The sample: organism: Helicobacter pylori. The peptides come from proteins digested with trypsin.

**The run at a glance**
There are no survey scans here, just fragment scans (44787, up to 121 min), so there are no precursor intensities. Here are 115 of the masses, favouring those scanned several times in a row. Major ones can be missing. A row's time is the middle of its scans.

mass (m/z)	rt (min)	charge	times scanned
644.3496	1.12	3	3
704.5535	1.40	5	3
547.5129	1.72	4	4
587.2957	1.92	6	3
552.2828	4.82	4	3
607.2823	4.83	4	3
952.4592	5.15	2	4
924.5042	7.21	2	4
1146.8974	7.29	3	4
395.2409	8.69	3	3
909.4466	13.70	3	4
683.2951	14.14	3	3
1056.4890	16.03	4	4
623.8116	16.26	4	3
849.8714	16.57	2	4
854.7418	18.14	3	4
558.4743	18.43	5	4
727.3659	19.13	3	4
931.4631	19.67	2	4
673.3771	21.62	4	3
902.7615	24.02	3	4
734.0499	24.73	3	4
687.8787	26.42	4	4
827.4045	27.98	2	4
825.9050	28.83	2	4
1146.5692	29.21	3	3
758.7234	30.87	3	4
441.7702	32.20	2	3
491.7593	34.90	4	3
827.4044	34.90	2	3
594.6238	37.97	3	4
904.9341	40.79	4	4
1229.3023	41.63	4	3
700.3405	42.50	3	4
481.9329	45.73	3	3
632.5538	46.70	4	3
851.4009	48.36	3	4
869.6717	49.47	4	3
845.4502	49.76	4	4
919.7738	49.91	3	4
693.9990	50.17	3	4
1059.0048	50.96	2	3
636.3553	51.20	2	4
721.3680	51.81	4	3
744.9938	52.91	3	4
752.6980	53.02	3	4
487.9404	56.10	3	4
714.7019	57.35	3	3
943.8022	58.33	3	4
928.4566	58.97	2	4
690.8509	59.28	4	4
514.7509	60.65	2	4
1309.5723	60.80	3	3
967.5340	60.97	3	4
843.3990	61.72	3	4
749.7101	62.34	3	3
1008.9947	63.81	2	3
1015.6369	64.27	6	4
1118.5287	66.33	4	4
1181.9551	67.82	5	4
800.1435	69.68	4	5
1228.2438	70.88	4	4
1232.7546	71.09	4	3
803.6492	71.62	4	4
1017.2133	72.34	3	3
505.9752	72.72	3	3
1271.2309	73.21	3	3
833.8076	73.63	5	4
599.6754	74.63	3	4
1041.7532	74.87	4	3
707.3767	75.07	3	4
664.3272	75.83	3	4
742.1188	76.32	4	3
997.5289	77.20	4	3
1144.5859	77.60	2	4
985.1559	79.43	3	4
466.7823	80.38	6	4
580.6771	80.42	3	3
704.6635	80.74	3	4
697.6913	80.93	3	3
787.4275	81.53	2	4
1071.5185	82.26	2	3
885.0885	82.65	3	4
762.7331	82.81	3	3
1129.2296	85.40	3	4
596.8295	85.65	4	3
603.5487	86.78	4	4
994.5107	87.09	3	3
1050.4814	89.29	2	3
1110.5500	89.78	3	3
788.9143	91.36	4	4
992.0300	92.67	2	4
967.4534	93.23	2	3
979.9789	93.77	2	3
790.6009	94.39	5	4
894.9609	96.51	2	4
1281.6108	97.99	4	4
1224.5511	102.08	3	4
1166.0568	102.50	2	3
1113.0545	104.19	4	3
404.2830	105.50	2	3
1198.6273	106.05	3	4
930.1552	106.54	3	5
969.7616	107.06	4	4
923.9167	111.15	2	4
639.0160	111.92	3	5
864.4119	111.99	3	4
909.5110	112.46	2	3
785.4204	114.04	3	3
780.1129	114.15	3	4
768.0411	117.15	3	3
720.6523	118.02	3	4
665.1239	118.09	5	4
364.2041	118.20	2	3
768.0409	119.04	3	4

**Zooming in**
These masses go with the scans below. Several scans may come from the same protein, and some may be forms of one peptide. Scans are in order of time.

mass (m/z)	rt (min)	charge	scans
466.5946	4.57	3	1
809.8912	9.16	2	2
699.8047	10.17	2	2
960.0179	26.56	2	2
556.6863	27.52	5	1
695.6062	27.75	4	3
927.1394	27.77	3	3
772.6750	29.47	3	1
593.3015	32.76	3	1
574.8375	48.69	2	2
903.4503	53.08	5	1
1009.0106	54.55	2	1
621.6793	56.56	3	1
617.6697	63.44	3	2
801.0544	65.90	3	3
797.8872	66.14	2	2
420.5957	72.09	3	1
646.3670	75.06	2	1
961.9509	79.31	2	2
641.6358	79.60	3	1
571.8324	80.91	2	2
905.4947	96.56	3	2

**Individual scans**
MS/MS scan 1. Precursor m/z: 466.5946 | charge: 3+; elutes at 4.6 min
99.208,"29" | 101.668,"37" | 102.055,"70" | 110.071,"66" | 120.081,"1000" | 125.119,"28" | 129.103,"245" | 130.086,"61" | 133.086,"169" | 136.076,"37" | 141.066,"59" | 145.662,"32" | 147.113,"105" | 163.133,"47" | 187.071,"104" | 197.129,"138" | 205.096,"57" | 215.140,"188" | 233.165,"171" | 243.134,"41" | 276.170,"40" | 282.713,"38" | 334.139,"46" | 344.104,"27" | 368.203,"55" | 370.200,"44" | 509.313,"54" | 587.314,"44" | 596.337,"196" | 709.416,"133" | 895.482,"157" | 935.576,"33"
What each peak is: y1 +K = 147.113; y4 +SFK = 509.313; y5 +S = 596.337; y6 +L = 709.416; y8 +GE = 895.482; b2 +EL = 243.134; y1-H2O = 129.103; y1-NH3 = 130.086; a1 = 102.055; a2 = 215.140; internal GE = 187.071; internal FG = 205.096; internal FK = 276.170; internal FGE = 334.139; imm(F) = 120.081
Rank 1: ELLFGELSSFKK (secure)
Protein: Na(+)/H(+) antiporter NhaA (nhaA, O26076)

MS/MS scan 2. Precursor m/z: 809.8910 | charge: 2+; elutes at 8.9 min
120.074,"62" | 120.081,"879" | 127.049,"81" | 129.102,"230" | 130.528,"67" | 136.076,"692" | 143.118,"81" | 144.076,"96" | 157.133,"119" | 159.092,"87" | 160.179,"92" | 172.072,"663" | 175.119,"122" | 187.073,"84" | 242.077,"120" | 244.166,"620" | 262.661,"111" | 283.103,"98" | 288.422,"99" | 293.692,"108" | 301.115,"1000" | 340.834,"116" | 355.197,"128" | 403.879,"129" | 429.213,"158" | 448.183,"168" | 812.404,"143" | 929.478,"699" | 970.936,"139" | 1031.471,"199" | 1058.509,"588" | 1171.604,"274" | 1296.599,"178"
What each peak is: y2 +PK = 244.166; y8 = 929.478; y9 +E = 1058.509; y10 +I = 1171.604; b2 +NG = 172.072; b3 +E = 301.115; b4 +F = 448.183; y1-H2O = 129.102; y3-H2O = 355.197; b3-H2O = 283.103; a2 = 144.076; internal GE = 187.073; internal WEL = 429.213; imm(F) = 120.081; imm(W) = 159.092
Rank 1: NGEFIEGAWELEPK (probable)
Protein: DNA polymerase III subunit alpha (dnaE, P56157)

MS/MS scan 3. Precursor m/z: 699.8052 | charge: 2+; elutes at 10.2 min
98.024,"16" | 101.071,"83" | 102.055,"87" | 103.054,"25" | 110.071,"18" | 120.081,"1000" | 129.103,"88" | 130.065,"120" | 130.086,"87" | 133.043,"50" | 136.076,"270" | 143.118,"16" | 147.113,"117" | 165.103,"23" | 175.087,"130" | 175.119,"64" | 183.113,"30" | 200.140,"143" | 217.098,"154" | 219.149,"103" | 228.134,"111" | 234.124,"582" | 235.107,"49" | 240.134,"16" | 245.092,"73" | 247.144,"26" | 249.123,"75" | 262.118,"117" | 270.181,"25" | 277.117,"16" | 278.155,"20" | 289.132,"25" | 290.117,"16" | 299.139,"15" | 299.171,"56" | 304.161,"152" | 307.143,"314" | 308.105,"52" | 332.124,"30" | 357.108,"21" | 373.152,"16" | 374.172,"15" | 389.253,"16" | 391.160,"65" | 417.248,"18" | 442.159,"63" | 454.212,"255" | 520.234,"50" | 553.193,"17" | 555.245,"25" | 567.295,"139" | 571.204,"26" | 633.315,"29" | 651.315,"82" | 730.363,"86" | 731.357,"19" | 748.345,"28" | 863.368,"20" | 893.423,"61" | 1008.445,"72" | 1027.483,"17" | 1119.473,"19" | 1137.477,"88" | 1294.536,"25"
What each peak is: y1 +K = 147.113; y2 +C(+57.02) = 307.143; y3 +F = 454.212; y4 +L = 567.295; y5 +Y = 730.363; y6 +Y = 893.423; y7 +D = 1008.445; b2 +NF = 262.118; b3 +E = 391.160; y1-H2O = 129.103; y1-NH3 = 130.086; y2-H2O = 289.132; y2-NH3 = 290.117; y8-H2O = 1119.473; b2-NH3 = 245.092; b3-H2O = 373.152; a2 = 234.124; internal FE-CO = 249.123; internal FE = 277.117; internal FC(+57.02) = 308.105; internal DYY = 442.159; internal DYYL = 555.245; internal EDYY = 571.204; imm(E) = 102.055; imm(F) = 120.081; imm(C(cam)) = 133.043; imm(Y) = 136.076; y5 13C = 731.357
Rank 1: NFEDYYLFC(+57.02)K (secure)
Protein: Arginase (rocF, A0A7K1NZK5)

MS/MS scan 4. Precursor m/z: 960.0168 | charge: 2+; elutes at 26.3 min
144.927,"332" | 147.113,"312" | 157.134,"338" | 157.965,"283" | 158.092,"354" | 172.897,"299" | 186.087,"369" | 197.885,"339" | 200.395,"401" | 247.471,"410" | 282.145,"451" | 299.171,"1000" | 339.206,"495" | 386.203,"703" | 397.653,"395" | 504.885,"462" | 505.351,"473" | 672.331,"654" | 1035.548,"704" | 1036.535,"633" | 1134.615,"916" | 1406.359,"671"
What each peak is: y1 +K = 147.113; y10 = 1035.548; y11 +V = 1134.615; b2 +NA = 186.087; b3 +L = 299.171; b4 +S = 386.203; b7 +SQA = 672.331; b3-NH3 = 282.145; a2 = 158.092; y10 13C = 1036.535
Rank 1: NALSSQAIVATSMSNLALK (probable)
Protein: Phosphoglucosamine mutase (C2R72_00155, A0A2T6VZ15)

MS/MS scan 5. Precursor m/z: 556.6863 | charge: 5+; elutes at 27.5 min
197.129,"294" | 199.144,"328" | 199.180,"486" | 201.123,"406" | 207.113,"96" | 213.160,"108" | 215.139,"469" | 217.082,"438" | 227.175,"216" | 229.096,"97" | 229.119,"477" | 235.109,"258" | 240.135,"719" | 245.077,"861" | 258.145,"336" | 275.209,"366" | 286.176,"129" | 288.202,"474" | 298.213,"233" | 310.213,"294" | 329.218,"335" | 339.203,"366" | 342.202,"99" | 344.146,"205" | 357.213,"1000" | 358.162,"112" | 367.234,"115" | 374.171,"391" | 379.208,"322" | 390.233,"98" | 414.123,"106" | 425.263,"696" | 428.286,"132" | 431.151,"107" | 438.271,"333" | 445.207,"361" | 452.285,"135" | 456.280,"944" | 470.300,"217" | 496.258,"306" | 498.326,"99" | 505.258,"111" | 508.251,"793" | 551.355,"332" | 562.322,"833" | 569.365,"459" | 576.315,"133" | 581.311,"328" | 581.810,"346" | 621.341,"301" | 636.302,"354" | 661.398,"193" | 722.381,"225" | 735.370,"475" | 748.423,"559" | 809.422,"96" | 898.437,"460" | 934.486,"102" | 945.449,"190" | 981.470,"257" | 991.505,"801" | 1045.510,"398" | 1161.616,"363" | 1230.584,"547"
What each peak is: y2 +LR = 288.202; y3 +H = 425.263; y4 +H = 562.322; y6 +SV = 748.423; y8 +GE = 934.486; y9 +G = 991.505; y9(2+) = 496.258; y11 +GL = 1161.616; y11(2+) = 581.311; b3 +ASV = 258.145; b4 +V = 357.213; b5 +V = 456.280; b6 +I = 569.365; b3-H2O = 240.135; b4-H2O = 339.203; b5-H2O = 438.271; b6-H2O = 551.355; a4 = 329.218; a5 = 428.286; internal VV = 199.144; internal II-CO = 199.180; internal ID-CO = 201.123; internal VI = 213.160; internal ES = 217.082; internal II = 227.175; internal NN = 229.096; internal ID = 229.119; internal DE = 245.077; internal SVV = 286.176; internal VVV = 298.213; internal IID = 342.202; internal DEV = 344.146; internal IDE = 358.162; internal DSNN = 431.151; y11(2+) 13C = 581.810
Rank 1: ASVVVIIDEVDSNNYGLGGESVHHLR (probable)
Protein: Tautomerase (B0X64_07540, A0A086RNY5)
Looks chimeric with: LTLLGQFYVMDDKK (3+), giving b2 = 215.139; y2 = 275.209; y3 = 390.233; b5 = 498.326; y4 = 505.258; y5 = 636.302; y6 = 735.370; y7 = 898.437; y8 = 1045.510; y10 = 1230.584

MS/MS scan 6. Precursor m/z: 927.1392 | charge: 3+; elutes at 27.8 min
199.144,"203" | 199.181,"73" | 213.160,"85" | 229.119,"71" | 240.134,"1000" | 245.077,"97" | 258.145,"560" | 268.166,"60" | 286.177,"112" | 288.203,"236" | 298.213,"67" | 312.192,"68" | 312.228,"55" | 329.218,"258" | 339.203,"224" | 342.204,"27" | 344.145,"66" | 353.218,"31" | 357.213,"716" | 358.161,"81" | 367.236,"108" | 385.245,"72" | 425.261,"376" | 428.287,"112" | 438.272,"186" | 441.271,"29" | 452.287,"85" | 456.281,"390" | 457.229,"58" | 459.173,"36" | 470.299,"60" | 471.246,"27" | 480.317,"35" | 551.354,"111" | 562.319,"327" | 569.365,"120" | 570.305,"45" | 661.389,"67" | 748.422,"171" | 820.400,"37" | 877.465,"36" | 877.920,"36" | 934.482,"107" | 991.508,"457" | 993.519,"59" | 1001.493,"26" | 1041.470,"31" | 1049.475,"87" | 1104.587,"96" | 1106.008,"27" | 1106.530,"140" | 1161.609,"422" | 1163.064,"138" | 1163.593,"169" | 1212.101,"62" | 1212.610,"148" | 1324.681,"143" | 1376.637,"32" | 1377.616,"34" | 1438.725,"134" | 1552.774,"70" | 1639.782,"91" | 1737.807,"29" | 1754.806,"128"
Same neutral mass as scan 5, in a different charge state and at about the same time. Recurring here: scan 5's b6, y2, y3, y4, y6, y8, y9 and y11.
What each peak is: y2 +LR = 288.203; y3 +H = 425.261; y4 +H = 562.319; y5 +V = 661.389; y6 +S = 748.422; y7 +E = 877.465; y8 +G = 934.482; y9 +G = 991.508; y10 +L = 1104.587; y11 +G = 1161.609; y12 +Y = 1324.681; y13 +N = 1438.725; y14 +N = 1552.774; y15 +S = 1639.782; y15(2+) = 820.400; y16 +D = 1754.806; y16(2+) = 877.920; y19(2+) +DEV = 1049.475; y20(2+) +I = 1106.008; y22(2+) +VI = 1212.101; b3 +ASV = 258.145; b4 +V = 357.213; b5 +V = 456.281; b6 +I = 569.365; y16-NH3 = 1737.807; b3-H2O = 240.134; b4-H2O = 339.203; b5-H2O = 438.272; b6-H2O = 551.354; a4 = 329.218; a5 = 428.287; internal VV = 199.144; internal VI = 213.160; internal ID = 229.119; internal DE = 245.077; internal SVV-H2O = 268.166; internal SVV = 286.177; internal VVV = 298.213; internal VVI = 312.228; internal IID = 342.204; internal DEV = 344.145; internal IDE = 358.161; internal SVVV = 385.245; internal VIID = 441.271; internal IDEV = 457.229; internal DEVD = 459.173; internal IIDE = 471.246; y22(2+) 13C = 1212.610
Rank 1: ASVVVIIDEVDSNNYGLGGESVHHLR (secure)
Protein: Tautomerase (B0X64_07540, A0A086RNY5)

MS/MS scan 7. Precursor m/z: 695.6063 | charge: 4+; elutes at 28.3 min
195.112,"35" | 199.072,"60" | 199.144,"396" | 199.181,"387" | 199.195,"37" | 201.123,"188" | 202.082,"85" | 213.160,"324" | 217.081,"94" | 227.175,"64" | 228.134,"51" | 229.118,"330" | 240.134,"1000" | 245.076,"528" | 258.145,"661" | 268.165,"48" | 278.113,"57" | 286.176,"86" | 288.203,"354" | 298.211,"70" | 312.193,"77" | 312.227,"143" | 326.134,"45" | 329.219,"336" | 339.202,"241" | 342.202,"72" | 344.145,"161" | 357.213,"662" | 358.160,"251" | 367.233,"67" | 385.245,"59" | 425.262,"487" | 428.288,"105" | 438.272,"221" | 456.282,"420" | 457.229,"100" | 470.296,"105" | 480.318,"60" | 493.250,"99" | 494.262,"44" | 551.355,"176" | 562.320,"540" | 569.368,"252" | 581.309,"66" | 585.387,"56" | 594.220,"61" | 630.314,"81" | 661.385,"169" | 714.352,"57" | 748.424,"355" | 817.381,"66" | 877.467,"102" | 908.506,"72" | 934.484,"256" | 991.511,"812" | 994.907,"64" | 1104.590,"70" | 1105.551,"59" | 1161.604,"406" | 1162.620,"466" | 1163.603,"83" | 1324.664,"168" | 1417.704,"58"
The same neutral mass as scan 6, at another charge and at about the same time. Recurring here: scan 6's y5, y6, y7, y8, y9, y10, y11 and y12.
What each peak is: y2 +LR = 288.203; y3 +H = 425.262; y4 +H = 562.320; y5 +V = 661.385; y6 +S = 748.424; y7 +E = 877.467; y8 +G = 934.484; y9 +G = 991.511; y10 +L = 1104.590; y11 +G = 1161.604; y11(2+) = 581.309; y12 +Y = 1324.664; b3 +ASV = 258.145; b4 +V = 357.213; b5 +V = 456.282; b6 +I = 569.368; b3-H2O = 240.134; b4-H2O = 339.202; b5-H2O = 438.272; b6-H2O = 551.355; b9-H2O = 908.506; a4 = 329.219; a5 = 428.288; internal ES-H2O = 199.072; internal VV = 199.144; internal II-CO = 199.181; internal ID-CO = 201.123; internal SN = 202.082; internal VI = 213.160; internal ES = 217.081; internal II = 227.175; internal GLG = 228.134; internal ID = 229.118; internal DE = 245.076; internal SVV-H2O = 268.165; internal NY = 278.113; internal SVV = 286.176; internal VVV = 298.211; internal VVI = 312.227; internal DEV-H2O = 326.134; internal IID = 342.202; internal DEV = 344.145; internal IDE = 358.160; internal SVVV = 385.245; internal IDEV = 457.229; y11 13C = 1162.620
Rank 1: ASVVVIIDEVDSNNYGLGGESVHHLR (secure)
Protein: Tautomerase (B0X64_07540, A0A086RNY5)

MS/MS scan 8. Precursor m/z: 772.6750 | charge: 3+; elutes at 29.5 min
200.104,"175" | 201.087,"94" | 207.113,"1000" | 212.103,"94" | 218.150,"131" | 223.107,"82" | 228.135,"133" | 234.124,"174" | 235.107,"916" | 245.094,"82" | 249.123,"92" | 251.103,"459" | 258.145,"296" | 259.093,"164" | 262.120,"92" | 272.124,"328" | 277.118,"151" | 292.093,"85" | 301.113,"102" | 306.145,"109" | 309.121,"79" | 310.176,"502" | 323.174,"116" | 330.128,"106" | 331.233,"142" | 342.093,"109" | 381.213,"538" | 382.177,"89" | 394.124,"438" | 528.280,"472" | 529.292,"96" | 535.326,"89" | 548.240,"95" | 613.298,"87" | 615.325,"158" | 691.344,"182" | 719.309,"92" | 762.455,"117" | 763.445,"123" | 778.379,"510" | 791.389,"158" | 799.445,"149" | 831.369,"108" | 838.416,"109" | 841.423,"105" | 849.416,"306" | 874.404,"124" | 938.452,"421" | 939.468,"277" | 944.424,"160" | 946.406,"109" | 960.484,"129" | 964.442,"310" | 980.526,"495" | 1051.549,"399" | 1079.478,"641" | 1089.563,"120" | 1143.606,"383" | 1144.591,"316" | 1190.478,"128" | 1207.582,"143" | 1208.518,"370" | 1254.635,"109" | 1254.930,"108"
What each peak is: y2 +YK = 310.176; y3 +A = 381.213; y4 +F = 528.280; y5 +Y = 691.344; y6 +S = 778.379; y7 +A = 849.416; y8 +D = 964.442; y9 +D = 1079.478; y10 +E = 1208.518; b2 +AY = 235.107; b3 +A = 306.145; b5 +QN = 548.240; b9-NH3 = 944.424; a2 = 207.113; internal AQ = 200.104; internal SY-CO = 223.107; internal LN = 228.135; internal NF-CO = 234.124; internal FE-CO = 249.123; internal SY = 251.103; internal NF = 262.120; internal FE = 277.118; internal NEG = 301.113; internal YFA = 382.177; y4 13C = 529.292
Rank 1: AYAQNEGLNFEDDASYFAYK (secure)
Protein: DNA polymerase III subunit alpha (dnaE, P56157)

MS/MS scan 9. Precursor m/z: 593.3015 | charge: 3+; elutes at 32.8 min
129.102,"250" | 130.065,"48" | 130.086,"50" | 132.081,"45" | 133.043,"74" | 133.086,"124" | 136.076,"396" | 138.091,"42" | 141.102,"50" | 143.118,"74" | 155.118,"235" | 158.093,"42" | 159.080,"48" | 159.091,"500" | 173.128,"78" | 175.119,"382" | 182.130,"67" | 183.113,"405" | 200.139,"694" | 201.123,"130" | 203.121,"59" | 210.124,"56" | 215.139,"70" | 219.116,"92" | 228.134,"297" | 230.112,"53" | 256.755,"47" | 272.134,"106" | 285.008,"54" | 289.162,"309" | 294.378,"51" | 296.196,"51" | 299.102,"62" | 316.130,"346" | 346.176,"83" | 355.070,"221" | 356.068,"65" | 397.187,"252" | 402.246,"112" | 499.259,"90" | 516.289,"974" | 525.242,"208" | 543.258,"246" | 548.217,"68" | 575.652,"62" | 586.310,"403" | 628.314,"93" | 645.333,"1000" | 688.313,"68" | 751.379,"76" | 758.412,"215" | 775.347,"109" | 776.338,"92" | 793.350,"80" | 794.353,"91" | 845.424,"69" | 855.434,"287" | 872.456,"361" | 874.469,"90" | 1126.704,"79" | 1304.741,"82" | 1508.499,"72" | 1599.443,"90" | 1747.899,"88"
What each peak is: y1 +R = 175.119; y2 +N = 289.162; y3 +L = 402.246; y4 +N = 516.289; y5 +E = 645.333; y6 +L = 758.412; y7 +N = 872.456; b2 +QV = 228.134; b4 +WE = 543.258; b6 +YS = 793.350; y1-NH3 = 158.093; y2-NH3 = 272.134; y4-NH3 = 499.259; y7-NH3 = 855.434; b2-H2O = 210.124; b3-NH3 = 397.187; b4-H2O = 525.242; b5-H2O = 688.313; b6-H2O = 775.347; a2 = 200.139; internal SL-CO = 173.128; internal SL-H2O = 183.113; internal SL = 201.123; internal WE = 316.130; imm(Y) = 136.076; imm(W) = 159.091; b6-H2O 13C = 776.338
Rank 1: QVWEYSLNLENLNR (secure)
Protein: DNA polymerase III subunit alpha (dnaE, P56157)

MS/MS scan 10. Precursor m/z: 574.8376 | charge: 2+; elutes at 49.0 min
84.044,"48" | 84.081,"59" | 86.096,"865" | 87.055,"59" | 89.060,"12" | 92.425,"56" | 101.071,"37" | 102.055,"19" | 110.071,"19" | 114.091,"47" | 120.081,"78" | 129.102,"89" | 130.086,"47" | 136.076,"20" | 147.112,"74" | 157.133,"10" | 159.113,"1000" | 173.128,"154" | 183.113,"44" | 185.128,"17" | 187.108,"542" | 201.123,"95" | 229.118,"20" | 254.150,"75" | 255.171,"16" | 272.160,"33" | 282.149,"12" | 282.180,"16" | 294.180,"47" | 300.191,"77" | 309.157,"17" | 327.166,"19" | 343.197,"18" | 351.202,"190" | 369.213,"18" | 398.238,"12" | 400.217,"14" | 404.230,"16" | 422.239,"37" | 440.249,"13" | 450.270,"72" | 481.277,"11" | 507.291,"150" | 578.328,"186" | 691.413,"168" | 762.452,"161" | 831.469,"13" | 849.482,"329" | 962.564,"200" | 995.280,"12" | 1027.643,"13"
What each peak is: y1 +K = 147.112; y2 +F = 294.180; y3 +G = 351.202; y4 +V = 450.270; y5 +G = 507.291; y6 +A = 578.328; y7 +L = 691.413; y8 +A = 762.452; y9 +S = 849.482; y10 +L = 962.564; b2 +SV = 187.108; b3 +L = 300.191; y1-H2O = 129.102; y1-NH3 = 130.086; y9-H2O = 831.469; b3-H2O = 282.180; b4-H2O = 369.213; b5-H2O = 440.249; a2 = 159.113; internal AL-CO = 157.133; internal LS-CO = 173.128; internal LS-H2O = 183.113; internal AL = 185.128; internal LS = 201.123; internal LSA-H2O = 254.150; internal LSA = 272.160; internal SALA = 343.197; imm(K-NH3) = 84.081; imm(L/I) = 86.096; imm(F) = 120.081
Rank 1: SVLSALAGVGFK (secure)
Protein: Pyrroline-5-carboxylate reductase (proC, A0AAX0RJS9)

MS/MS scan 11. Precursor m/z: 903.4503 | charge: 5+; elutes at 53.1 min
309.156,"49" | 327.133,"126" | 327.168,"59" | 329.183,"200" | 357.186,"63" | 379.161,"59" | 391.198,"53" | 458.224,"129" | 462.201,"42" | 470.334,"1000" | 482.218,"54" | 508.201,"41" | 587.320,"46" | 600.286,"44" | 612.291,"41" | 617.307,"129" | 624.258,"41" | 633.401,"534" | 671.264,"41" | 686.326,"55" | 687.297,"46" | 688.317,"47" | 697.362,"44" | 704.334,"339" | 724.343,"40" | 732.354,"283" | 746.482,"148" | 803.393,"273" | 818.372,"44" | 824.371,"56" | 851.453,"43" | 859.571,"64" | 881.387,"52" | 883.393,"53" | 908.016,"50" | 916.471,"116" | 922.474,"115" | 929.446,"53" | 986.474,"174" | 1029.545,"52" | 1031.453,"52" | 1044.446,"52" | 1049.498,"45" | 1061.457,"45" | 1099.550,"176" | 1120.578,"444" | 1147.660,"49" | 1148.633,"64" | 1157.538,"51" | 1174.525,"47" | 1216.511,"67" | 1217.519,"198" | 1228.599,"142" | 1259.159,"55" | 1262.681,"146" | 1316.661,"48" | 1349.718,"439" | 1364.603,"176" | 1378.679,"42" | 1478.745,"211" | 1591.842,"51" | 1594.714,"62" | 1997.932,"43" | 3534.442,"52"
What each peak is: none made
Rank 1: not identified

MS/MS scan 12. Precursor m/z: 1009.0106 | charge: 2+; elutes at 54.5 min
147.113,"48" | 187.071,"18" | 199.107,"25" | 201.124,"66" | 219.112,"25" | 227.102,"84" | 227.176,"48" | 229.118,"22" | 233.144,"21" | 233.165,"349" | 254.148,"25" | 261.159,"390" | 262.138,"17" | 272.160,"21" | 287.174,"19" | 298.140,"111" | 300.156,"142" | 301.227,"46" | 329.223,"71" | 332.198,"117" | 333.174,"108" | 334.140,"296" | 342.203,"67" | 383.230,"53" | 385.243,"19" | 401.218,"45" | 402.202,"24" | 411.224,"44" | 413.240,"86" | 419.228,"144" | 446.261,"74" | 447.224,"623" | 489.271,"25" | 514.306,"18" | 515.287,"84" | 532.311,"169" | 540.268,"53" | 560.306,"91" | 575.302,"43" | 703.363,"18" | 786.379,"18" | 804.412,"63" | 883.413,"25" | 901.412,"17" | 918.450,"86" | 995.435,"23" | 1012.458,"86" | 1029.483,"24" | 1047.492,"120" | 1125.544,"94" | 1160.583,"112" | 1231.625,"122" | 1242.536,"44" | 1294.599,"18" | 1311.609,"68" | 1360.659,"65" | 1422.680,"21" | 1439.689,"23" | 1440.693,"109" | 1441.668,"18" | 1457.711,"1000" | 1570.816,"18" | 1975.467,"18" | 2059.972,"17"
What each peak is: y1 +K = 147.113; y2 +D = 262.138; y3 +A = 333.174; y4 +I = 446.261; y5 +E = 575.302; y6 +Q = 703.363; y7 +T = 804.412; y8 +N = 918.450; y9 +E = 1047.492; y10 +L = 1160.583; y11 +A = 1231.625; y12 +E = 1360.659; y13 +P = 1457.711; y14 +I = 1570.816; b2 +LF = 261.159; b3 +A = 332.198; b4 +D = 447.224; b5 +I = 560.306; y8-NH3 = 901.412; y9-H2O = 1029.483; y13-H2O = 1439.689; y13-NH3 = 1440.693; a2 = 233.165; a4 = 419.228; a5 = 532.311; internal AD = 187.071; internal PE-CO = 199.107; internal DI-CO = 201.124; internal FA = 219.112; internal PE = 227.102; internal DI = 229.118; internal PEA = 298.140; internal ADI = 300.156; internal FAD = 334.140; internal IPEA = 411.224; internal PEALE = 540.268
Rank 1: LFADIPEALENTQEIADK (secure)
Protein: DNA polymerase III subunit alpha (dnaE, P56157)

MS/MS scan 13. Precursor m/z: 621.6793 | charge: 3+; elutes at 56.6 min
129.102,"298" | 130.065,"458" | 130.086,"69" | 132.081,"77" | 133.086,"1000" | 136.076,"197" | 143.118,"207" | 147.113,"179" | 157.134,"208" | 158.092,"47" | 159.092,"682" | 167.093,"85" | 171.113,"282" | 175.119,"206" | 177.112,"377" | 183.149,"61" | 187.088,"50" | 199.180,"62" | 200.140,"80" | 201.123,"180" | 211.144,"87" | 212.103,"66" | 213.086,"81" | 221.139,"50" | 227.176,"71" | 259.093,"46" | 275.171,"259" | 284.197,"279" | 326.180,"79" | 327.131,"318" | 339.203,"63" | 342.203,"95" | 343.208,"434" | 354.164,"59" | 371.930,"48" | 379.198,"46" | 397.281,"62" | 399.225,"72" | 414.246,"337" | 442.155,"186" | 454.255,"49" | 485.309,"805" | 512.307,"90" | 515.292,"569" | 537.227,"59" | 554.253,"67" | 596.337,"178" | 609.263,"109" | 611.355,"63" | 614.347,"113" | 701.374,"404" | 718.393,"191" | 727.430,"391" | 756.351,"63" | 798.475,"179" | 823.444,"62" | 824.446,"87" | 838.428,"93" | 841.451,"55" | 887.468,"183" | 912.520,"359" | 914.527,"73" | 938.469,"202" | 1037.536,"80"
What each peak is: y1 +K = 147.113; y3 +GA = 275.171; y5 +PL = 485.309; y6 +E = 614.347; y7 +L = 727.430; y8 +A = 798.475; y9 +N = 912.520; b2 +VA = 171.113; b3 +I = 284.197; b4 +L = 397.281; b5 +D = 512.307; b8 +PND = 838.428; y1-H2O = 129.102; y1-NH3 = 130.086; y2-H2O = 200.140; y2-NH3 = 201.123; y6-H2O = 596.337; a2 = 143.118; internal DPN = 327.131; internal PLGA = 339.203; internal ILD = 342.203; internal DPND = 442.155; internal PNDLN = 554.253
Rank 1: VAILDPNDLNALEPLGAK (secure)
Protein: 1-deoxy-D-xylulose 5-phosphate reductoisomerase (dxr, A0A7K1NY96)

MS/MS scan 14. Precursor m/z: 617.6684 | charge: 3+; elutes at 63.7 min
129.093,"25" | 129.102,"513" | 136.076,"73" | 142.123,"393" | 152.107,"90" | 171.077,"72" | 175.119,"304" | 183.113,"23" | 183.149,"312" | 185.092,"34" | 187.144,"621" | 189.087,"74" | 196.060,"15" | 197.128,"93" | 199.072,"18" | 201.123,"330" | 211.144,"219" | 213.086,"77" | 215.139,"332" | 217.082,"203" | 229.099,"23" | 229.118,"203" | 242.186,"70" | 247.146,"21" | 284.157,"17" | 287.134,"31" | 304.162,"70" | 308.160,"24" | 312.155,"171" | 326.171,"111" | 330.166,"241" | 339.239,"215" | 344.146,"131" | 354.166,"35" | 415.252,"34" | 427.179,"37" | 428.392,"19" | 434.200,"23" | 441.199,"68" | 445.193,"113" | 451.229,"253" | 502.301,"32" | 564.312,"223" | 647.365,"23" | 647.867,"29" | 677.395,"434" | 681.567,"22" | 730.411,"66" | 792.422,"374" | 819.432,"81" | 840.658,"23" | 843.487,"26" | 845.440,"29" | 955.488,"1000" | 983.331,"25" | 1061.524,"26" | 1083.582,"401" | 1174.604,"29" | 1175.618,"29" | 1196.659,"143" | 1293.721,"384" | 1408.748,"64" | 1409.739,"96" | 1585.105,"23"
What each peak is: y1 +R = 175.119; y2 +E = 304.162; y3 +F = 451.229; y4 +L = 564.312; y5 +L = 677.395; y6 +D = 792.422; y7 +Y = 955.488; y8 +K = 1083.582; y9 +L = 1196.659; y10 +P = 1293.721; y10(2+) = 647.365; y11 +D = 1408.748; b2 +IT = 215.139; b3 +D = 330.166; b10 = 1174.604; y2-NH3 = 287.134; y3-NH3 = 434.200; b2-H2O = 197.128; b3-H2O = 312.155; a2 = 187.144; internal PL-CO = 183.149; internal DP-CO = 185.092; internal TD-CO = 189.087; internal TD-H2O = 199.072; internal DI-CO = 201.123; internal PL = 211.144; internal DP = 213.086; internal TD = 217.082; internal DI = 229.118; internal LK = 242.186; internal IDP = 326.171; internal PLK = 339.239; internal DID = 344.146; internal DIDP = 441.199; internal TDID = 445.193; internal PLKY = 502.301; internal PLKYDL = 730.411; imm(Y) = 136.076; y10(2+) 13C = 647.867; b10 13C = 1175.618; y11 13C = 1409.739
Rank 1: ITDIDPLKYDLLFER (secure)
Protein: DNA polymerase III subunit alpha (dnaE, P56157)

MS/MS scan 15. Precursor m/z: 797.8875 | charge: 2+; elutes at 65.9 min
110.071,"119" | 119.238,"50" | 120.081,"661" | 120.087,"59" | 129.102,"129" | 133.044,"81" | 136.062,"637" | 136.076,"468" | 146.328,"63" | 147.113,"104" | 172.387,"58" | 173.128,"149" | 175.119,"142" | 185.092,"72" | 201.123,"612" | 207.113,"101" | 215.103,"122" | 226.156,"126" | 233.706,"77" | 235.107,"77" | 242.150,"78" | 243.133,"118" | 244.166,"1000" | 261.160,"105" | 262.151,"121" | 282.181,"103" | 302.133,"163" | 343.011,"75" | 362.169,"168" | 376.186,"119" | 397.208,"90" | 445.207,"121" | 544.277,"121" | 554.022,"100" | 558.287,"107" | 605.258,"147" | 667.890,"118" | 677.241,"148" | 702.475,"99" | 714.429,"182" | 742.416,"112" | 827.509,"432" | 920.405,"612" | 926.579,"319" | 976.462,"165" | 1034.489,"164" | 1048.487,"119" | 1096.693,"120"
What each peak is: y1 +K = 147.113; y2 +P = 244.166; y5 +MDD = 605.258; y8 +SLD = 920.405; b2 +IS = 201.123; y1-H2O = 129.102; y2-H2O = 226.156; b3-H2O = 282.181; b4-H2O = 397.208; b5-H2O = 544.277; a2 = 173.128; internal SVD = 302.133; internal VDF = 362.169; internal DFL = 376.186; imm(F) = 120.081
Rank 1: ISVDFLSLDMDDPK (probable)
Protein: DNA polymerase III subunit alpha (dnaE, P56157)

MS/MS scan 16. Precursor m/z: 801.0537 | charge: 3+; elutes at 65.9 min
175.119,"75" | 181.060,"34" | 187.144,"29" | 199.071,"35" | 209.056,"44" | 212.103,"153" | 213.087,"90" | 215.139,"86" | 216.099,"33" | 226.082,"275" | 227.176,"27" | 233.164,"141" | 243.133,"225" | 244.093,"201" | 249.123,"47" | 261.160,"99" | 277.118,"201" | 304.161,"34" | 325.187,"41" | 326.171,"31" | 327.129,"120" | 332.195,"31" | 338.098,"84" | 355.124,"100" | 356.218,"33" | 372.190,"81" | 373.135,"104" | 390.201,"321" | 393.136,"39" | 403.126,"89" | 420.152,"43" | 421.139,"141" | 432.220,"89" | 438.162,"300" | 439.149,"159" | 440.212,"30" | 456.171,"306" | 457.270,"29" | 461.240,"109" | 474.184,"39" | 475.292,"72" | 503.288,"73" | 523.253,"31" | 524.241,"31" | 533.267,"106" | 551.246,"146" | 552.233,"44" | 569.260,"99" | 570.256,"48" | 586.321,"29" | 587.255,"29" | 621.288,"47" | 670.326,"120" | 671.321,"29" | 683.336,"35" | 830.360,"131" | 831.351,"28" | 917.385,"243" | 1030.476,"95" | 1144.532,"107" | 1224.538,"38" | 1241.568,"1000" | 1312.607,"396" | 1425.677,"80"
What each peak is: y1 +R = 175.119; y2 +E = 304.161; y3 +Q = 432.220; y4 +T = 533.267; y5 +H = 670.326; y6 +C(+57.02) = 830.360; y7 +S = 917.385; y8 +L = 1030.476; y10 +PN = 1241.568; y10(2+) = 621.288; y11 +A = 1312.607; y12 +I = 1425.677; b2 +EN = 244.093; b3 +E = 373.135; b4 +T = 474.184; y10-NH3 = 1224.538; b2-H2O = 226.082; b3-H2O = 355.124; b4-H2O = 456.171; b5-H2O = 569.260; a2 = 216.099; internal TI-CO = 187.144; internal PN = 212.103; internal TI = 215.139; internal IL = 227.176; internal FI-CO = 233.164; internal LE = 243.133; internal EF-CO = 249.123; internal FI = 261.160; internal EF = 277.118; internal PNL = 325.187; internal FIA = 332.195; internal ILE = 356.218; internal LEF-H2O = 372.190; internal LEF = 390.201; internal ETIL = 457.270; internal EFIA = 461.240; internal ILEF = 503.288; b5-H2O 13C = 570.256; y5 13C = 671.321; y6 13C = 831.351
Rank 1: ENETILEFIAPNLSC(+57.02)HTQER (secure)
Protein: Glycosyltransferase family 9 protein (F7218_03730, A0A7K1NZY5)

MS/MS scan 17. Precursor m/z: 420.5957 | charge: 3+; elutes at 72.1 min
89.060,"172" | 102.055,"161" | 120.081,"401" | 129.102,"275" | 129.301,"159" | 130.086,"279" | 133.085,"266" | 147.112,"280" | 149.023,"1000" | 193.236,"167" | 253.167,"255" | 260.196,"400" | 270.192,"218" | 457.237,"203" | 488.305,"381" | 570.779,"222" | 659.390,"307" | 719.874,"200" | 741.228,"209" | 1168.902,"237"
What each peak is: y1 +K = 147.112; y2 +L = 260.196; y4 +LD = 488.305; b2 +LR = 270.192; b5 +LFE = 659.390; y1-H2O = 129.102; y1-NH3 = 130.086; b2-NH3 = 253.167; imm(E) = 102.055; imm(F) = 120.081
Rank 1: LRLFEILDLK (secure)
Protein: a variant or close relative of DNA polymerase III subunit alpha (dnaE, P56157)

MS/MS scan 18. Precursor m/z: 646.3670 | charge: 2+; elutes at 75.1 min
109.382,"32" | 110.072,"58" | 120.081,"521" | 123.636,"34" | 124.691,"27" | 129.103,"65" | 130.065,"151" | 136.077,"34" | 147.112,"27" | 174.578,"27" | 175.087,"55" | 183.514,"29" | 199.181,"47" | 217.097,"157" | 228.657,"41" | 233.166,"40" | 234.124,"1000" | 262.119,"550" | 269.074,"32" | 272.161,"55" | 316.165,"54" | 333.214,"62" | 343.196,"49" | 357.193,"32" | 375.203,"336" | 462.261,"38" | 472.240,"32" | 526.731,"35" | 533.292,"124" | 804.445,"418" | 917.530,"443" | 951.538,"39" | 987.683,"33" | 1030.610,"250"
What each peak is: y1 +K = 147.112; y3 +SV = 333.214; y4 +E = 462.261; y5 +A = 533.292; y8 +SAL = 804.445; y9 +L = 917.530; y10 +I = 1030.610; b2 +NF = 262.119; b3 +I = 375.203; y1-H2O = 129.103; b3-H2O = 357.193; a2 = 234.124; internal LSA = 272.161; internal SALA = 343.196; imm(F) = 120.081
Rank 1: NFILSALAESVK (secure)
Protein: Restriction endonuclease (B0X69_08730, A0A4Y4WQ86)

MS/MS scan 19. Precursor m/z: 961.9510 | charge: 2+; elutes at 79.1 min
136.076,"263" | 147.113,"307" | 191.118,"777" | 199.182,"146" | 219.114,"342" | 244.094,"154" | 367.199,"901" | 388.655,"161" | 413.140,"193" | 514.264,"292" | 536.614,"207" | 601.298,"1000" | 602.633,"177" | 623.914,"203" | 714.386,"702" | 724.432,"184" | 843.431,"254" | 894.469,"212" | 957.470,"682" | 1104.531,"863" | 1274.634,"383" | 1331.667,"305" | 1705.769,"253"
What each peak is: y1 +K = 147.113; y3 +GY = 367.199; y4 +F = 514.264; y5 +S = 601.298; y6 +L = 714.386; y7 +E = 843.431; y8 +N = 957.470; y9 +F = 1104.531; y11 +GL = 1274.634; y12 +G = 1331.667; b2 +FA = 219.114; a2 = 191.118; internal NE = 244.094; imm(Y) = 136.076
Rank 1: FAGN(+0.98)GGSGGLFNELSFGYK (probable)
Protein: a variant or close relative of Outer inflammatory protein (oipA, A0A387K3I7)

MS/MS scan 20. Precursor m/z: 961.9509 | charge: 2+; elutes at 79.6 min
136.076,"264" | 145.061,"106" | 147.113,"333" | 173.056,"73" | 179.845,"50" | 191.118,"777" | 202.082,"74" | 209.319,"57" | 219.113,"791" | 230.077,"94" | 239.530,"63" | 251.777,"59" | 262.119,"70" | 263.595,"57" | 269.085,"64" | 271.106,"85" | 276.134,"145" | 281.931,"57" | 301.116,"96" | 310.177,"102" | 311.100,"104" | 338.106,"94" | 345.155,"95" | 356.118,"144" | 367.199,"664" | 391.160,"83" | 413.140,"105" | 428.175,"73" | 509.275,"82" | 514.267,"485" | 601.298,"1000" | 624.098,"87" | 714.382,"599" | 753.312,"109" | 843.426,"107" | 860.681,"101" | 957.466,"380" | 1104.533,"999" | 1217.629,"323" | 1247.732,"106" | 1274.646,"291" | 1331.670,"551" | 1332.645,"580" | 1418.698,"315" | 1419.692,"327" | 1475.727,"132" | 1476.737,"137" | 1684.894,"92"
Same precursor as scan 19. Shared peaks include that scan's y4, y5, y6, y7, y8, y9, y11 and y12.
What each peak is: y1 +K = 147.113; y2 +Y = 310.177; y3 +G = 367.199; y4 +F = 514.267; y5 +S = 601.298; y6 +L = 714.382; y7 +E = 843.426; y8 +N = 957.466; y9 +F = 1104.533; y10 +L = 1217.629; y11 +G = 1274.646; y12 +G = 1331.670; y13 +S = 1418.698; y14 +G = 1475.727; b2 +FA = 219.113; b3 +G = 276.134; b4 +N(+0.98) = 391.160; a2 = 191.118; internal GS = 145.061; internal GN(+0.98) = 173.056; internal GGS = 202.082; internal GN(+0.98)G = 230.077; internal FN = 262.119; internal AGN(+0.98)G = 301.116; imm(Y) = 136.076; y13 13C = 1419.692; y14 13C = 1476.737
Rank 1: FAGN(+0.98)GGSGGLFNELSFGYK (probable)
Protein: a variant or close relative of Outer inflammatory protein (oipA, A0A387K3I7)

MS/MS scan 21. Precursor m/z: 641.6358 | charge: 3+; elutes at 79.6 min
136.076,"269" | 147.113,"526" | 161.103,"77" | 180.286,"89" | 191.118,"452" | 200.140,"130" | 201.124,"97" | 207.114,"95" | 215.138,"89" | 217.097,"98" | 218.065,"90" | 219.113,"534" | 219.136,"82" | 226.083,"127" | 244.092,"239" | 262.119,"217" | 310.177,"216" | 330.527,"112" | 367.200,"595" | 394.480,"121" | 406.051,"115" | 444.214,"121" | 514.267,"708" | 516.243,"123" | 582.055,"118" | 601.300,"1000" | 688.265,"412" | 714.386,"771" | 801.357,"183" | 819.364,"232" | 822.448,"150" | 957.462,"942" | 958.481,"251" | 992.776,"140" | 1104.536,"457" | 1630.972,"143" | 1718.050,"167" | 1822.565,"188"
Same neutral mass as scan 20, in a different charge state and at about the same time. Recurring here: that scan's y1, y2, y3, y4, y5, y6, y8 and y9.
What each peak is: y1 +K = 147.113; y2 +Y = 310.177; y3 +G = 367.200; y4 +F = 514.267; y5 +S = 601.300; y6 +L = 714.386; y8 +NE = 957.462; y9 +F = 1104.536; b2 +FA = 219.113; b10 = 819.364; b9-H2O = 688.265; b10-H2O = 801.357; a2 = 191.118; internal LS = 201.124; internal NE-H2O = 226.083; internal NE = 244.092; internal FN = 262.119; internal NELS = 444.214; imm(Y) = 136.076; y8 13C = 958.481
Rank 1: FAGN(+0.98)GGSGGLFNELSFGYK (probable)
Protein: a variant or close relative of Outer inflammatory protein (oipA, A0A387K3I7)

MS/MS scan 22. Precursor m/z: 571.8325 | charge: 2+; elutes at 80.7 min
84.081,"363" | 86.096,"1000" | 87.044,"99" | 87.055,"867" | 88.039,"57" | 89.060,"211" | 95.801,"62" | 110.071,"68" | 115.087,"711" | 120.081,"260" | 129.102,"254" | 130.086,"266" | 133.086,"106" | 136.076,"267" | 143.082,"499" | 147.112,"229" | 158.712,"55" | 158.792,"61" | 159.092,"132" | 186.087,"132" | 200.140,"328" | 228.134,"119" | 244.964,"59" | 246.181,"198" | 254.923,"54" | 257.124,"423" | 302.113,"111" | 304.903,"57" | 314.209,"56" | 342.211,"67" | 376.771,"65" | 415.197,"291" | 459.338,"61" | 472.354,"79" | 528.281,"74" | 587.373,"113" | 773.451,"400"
What each peak is: y1 +K = 147.112; y2 +V = 246.181; y4 +LI = 472.354; y5 +D = 587.373; y6 +W = 773.451; b2 +AA = 143.082; b3 +N = 257.124; y1-H2O = 129.102; y1-NH3 = 130.086; a2 = 115.087; internal AN = 186.087; internal NL-CO = 200.140; internal NL = 228.134; internal WD = 302.113; internal LWD = 415.197; internal LWDL = 528.281; imm(K-NH3) = 84.081; imm(L/I) = 86.096; imm(N) = 87.055; imm(D) = 88.039; imm(W) = 159.092
Rank 1: AANLWDLIVK (secure)
Protein: DNA polymerase III subunit alpha (dnaE, P56157)

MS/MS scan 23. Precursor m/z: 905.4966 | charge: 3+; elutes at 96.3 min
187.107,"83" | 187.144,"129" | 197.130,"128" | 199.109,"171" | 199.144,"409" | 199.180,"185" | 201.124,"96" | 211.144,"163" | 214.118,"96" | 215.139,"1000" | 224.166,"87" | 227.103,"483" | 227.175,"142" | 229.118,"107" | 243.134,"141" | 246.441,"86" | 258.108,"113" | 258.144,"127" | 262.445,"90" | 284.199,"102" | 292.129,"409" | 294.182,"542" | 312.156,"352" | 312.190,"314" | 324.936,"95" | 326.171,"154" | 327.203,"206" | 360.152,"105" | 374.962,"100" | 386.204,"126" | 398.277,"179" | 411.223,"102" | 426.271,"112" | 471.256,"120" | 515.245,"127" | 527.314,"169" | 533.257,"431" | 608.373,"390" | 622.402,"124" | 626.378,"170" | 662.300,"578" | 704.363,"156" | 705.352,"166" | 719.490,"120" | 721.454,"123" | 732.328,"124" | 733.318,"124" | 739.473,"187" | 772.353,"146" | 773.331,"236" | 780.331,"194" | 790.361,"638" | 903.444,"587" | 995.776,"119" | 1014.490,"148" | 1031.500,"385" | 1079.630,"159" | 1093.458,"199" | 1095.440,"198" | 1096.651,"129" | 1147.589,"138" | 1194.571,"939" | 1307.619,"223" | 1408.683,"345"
What each peak is: y4 = 533.257; y5 +E = 662.300; y6 +Q = 790.361; y7 +I = 903.444; y8 +Q = 1031.500; y9 +Y = 1194.571; y11 +TL = 1408.683; b2 +VV = 199.144; b5 +GGI = 426.271; b7 +SL = 626.378; b8 +L = 739.473; b12 = 1096.651; y2-H2O = 258.144; y3-H2O = 386.204; y4-H2O = 515.245; y6-H2O = 772.353; y6-NH3 = 773.331; y8-NH3 = 1014.490; b7-H2O = 608.373; b8-H2O = 721.454; a5 = 398.277; internal IT-CO = 187.144; internal IT-H2O = 197.130; internal LL-CO = 199.180; internal IS = 201.124; internal PI = 211.144; internal VN = 214.118; internal IT = 215.139; internal LL = 227.175; internal QE = 258.108; internal YQ = 292.129; internal PIT-H2O = 294.182; internal PIT = 312.190; internal LVN = 327.203
Rank 1: VVGGISLLVNGSPITLYQIQEEQEK (secure)
Protein: SurA protein (B0X64_04930, A0A4Y4XKU2)

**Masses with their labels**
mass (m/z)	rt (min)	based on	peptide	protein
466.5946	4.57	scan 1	ELLFGELSSFKK	nhaA
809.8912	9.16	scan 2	NGEFIEGAWELEPK	dnaE
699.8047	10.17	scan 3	NFEDYYLFC(+57.02)K	rocF
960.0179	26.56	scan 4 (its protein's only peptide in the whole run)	NALSSQAIVATSMSNLALK	Phosphoglucosamine mutase (A0A2T6VZ15) (rests on one peptide)
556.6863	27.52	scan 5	ASVVVIIDEVDSNNYGLGGESVHHLR	Tautomerase (A0A086RNY5)
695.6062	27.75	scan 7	ASVVVIIDEVDSNNYGLGGESVHHLR	Tautomerase (A0A086RNY5)
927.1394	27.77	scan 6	ASVVVIIDEVDSNNYGLGGESVHHLR	Tautomerase (A0A086RNY5)
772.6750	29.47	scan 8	AYAQNEGLNFEDDASYFAYK	dnaE
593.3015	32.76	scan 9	QVWEYSLNLENLNR	dnaE
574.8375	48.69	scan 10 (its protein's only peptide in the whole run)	SVLSALAGVGFK	proC (rests on one peptide)
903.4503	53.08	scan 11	unlabelled	-
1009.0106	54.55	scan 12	LFADIPEALENTQEIADK	dnaE
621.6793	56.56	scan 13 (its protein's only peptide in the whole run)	VAILDPNDLNALEPLGAK	dxr (rests on one peptide)
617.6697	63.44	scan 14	ITDIDPLKYDLLFER	dnaE
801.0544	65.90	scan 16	ENETILEFIAPNLSC(+57.02)HTQER	Glycosyltransferase family 9 protein (A0A7K1NZY5)
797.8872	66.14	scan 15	ISVDFLSLDMDDPK	dnaE
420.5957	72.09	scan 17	LRLFEILDLK	a variant or close relative of dnaE
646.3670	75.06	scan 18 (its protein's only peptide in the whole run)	NFILSALAESVK	Restriction endonuclease (A0A4Y4WQ86) (rests on one peptide)
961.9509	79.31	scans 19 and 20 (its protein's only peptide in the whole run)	FAGN(+0.98)GGSGGLFNELSFGYK	a variant or close relative of oipA (rests on one peptide)
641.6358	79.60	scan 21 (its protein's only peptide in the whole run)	FAGN(+0.98)GGSGGLFNELSFGYK	a variant or close relative of oipA (rests on one peptide)
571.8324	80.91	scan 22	AANLWDLIVK	dnaE
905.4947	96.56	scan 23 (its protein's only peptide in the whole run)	VVGGISLLVNGSPITLYQIQEEQEK	SurA protein (A0A4Y4XKU2) (rests on one peptide)

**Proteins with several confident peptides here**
- Scans 2, 8, 9, 12, 14, 15, 17 and 22: 8 peptides of DNA polymerase III subunit alpha (dnaE, P56157) or of its close relatives.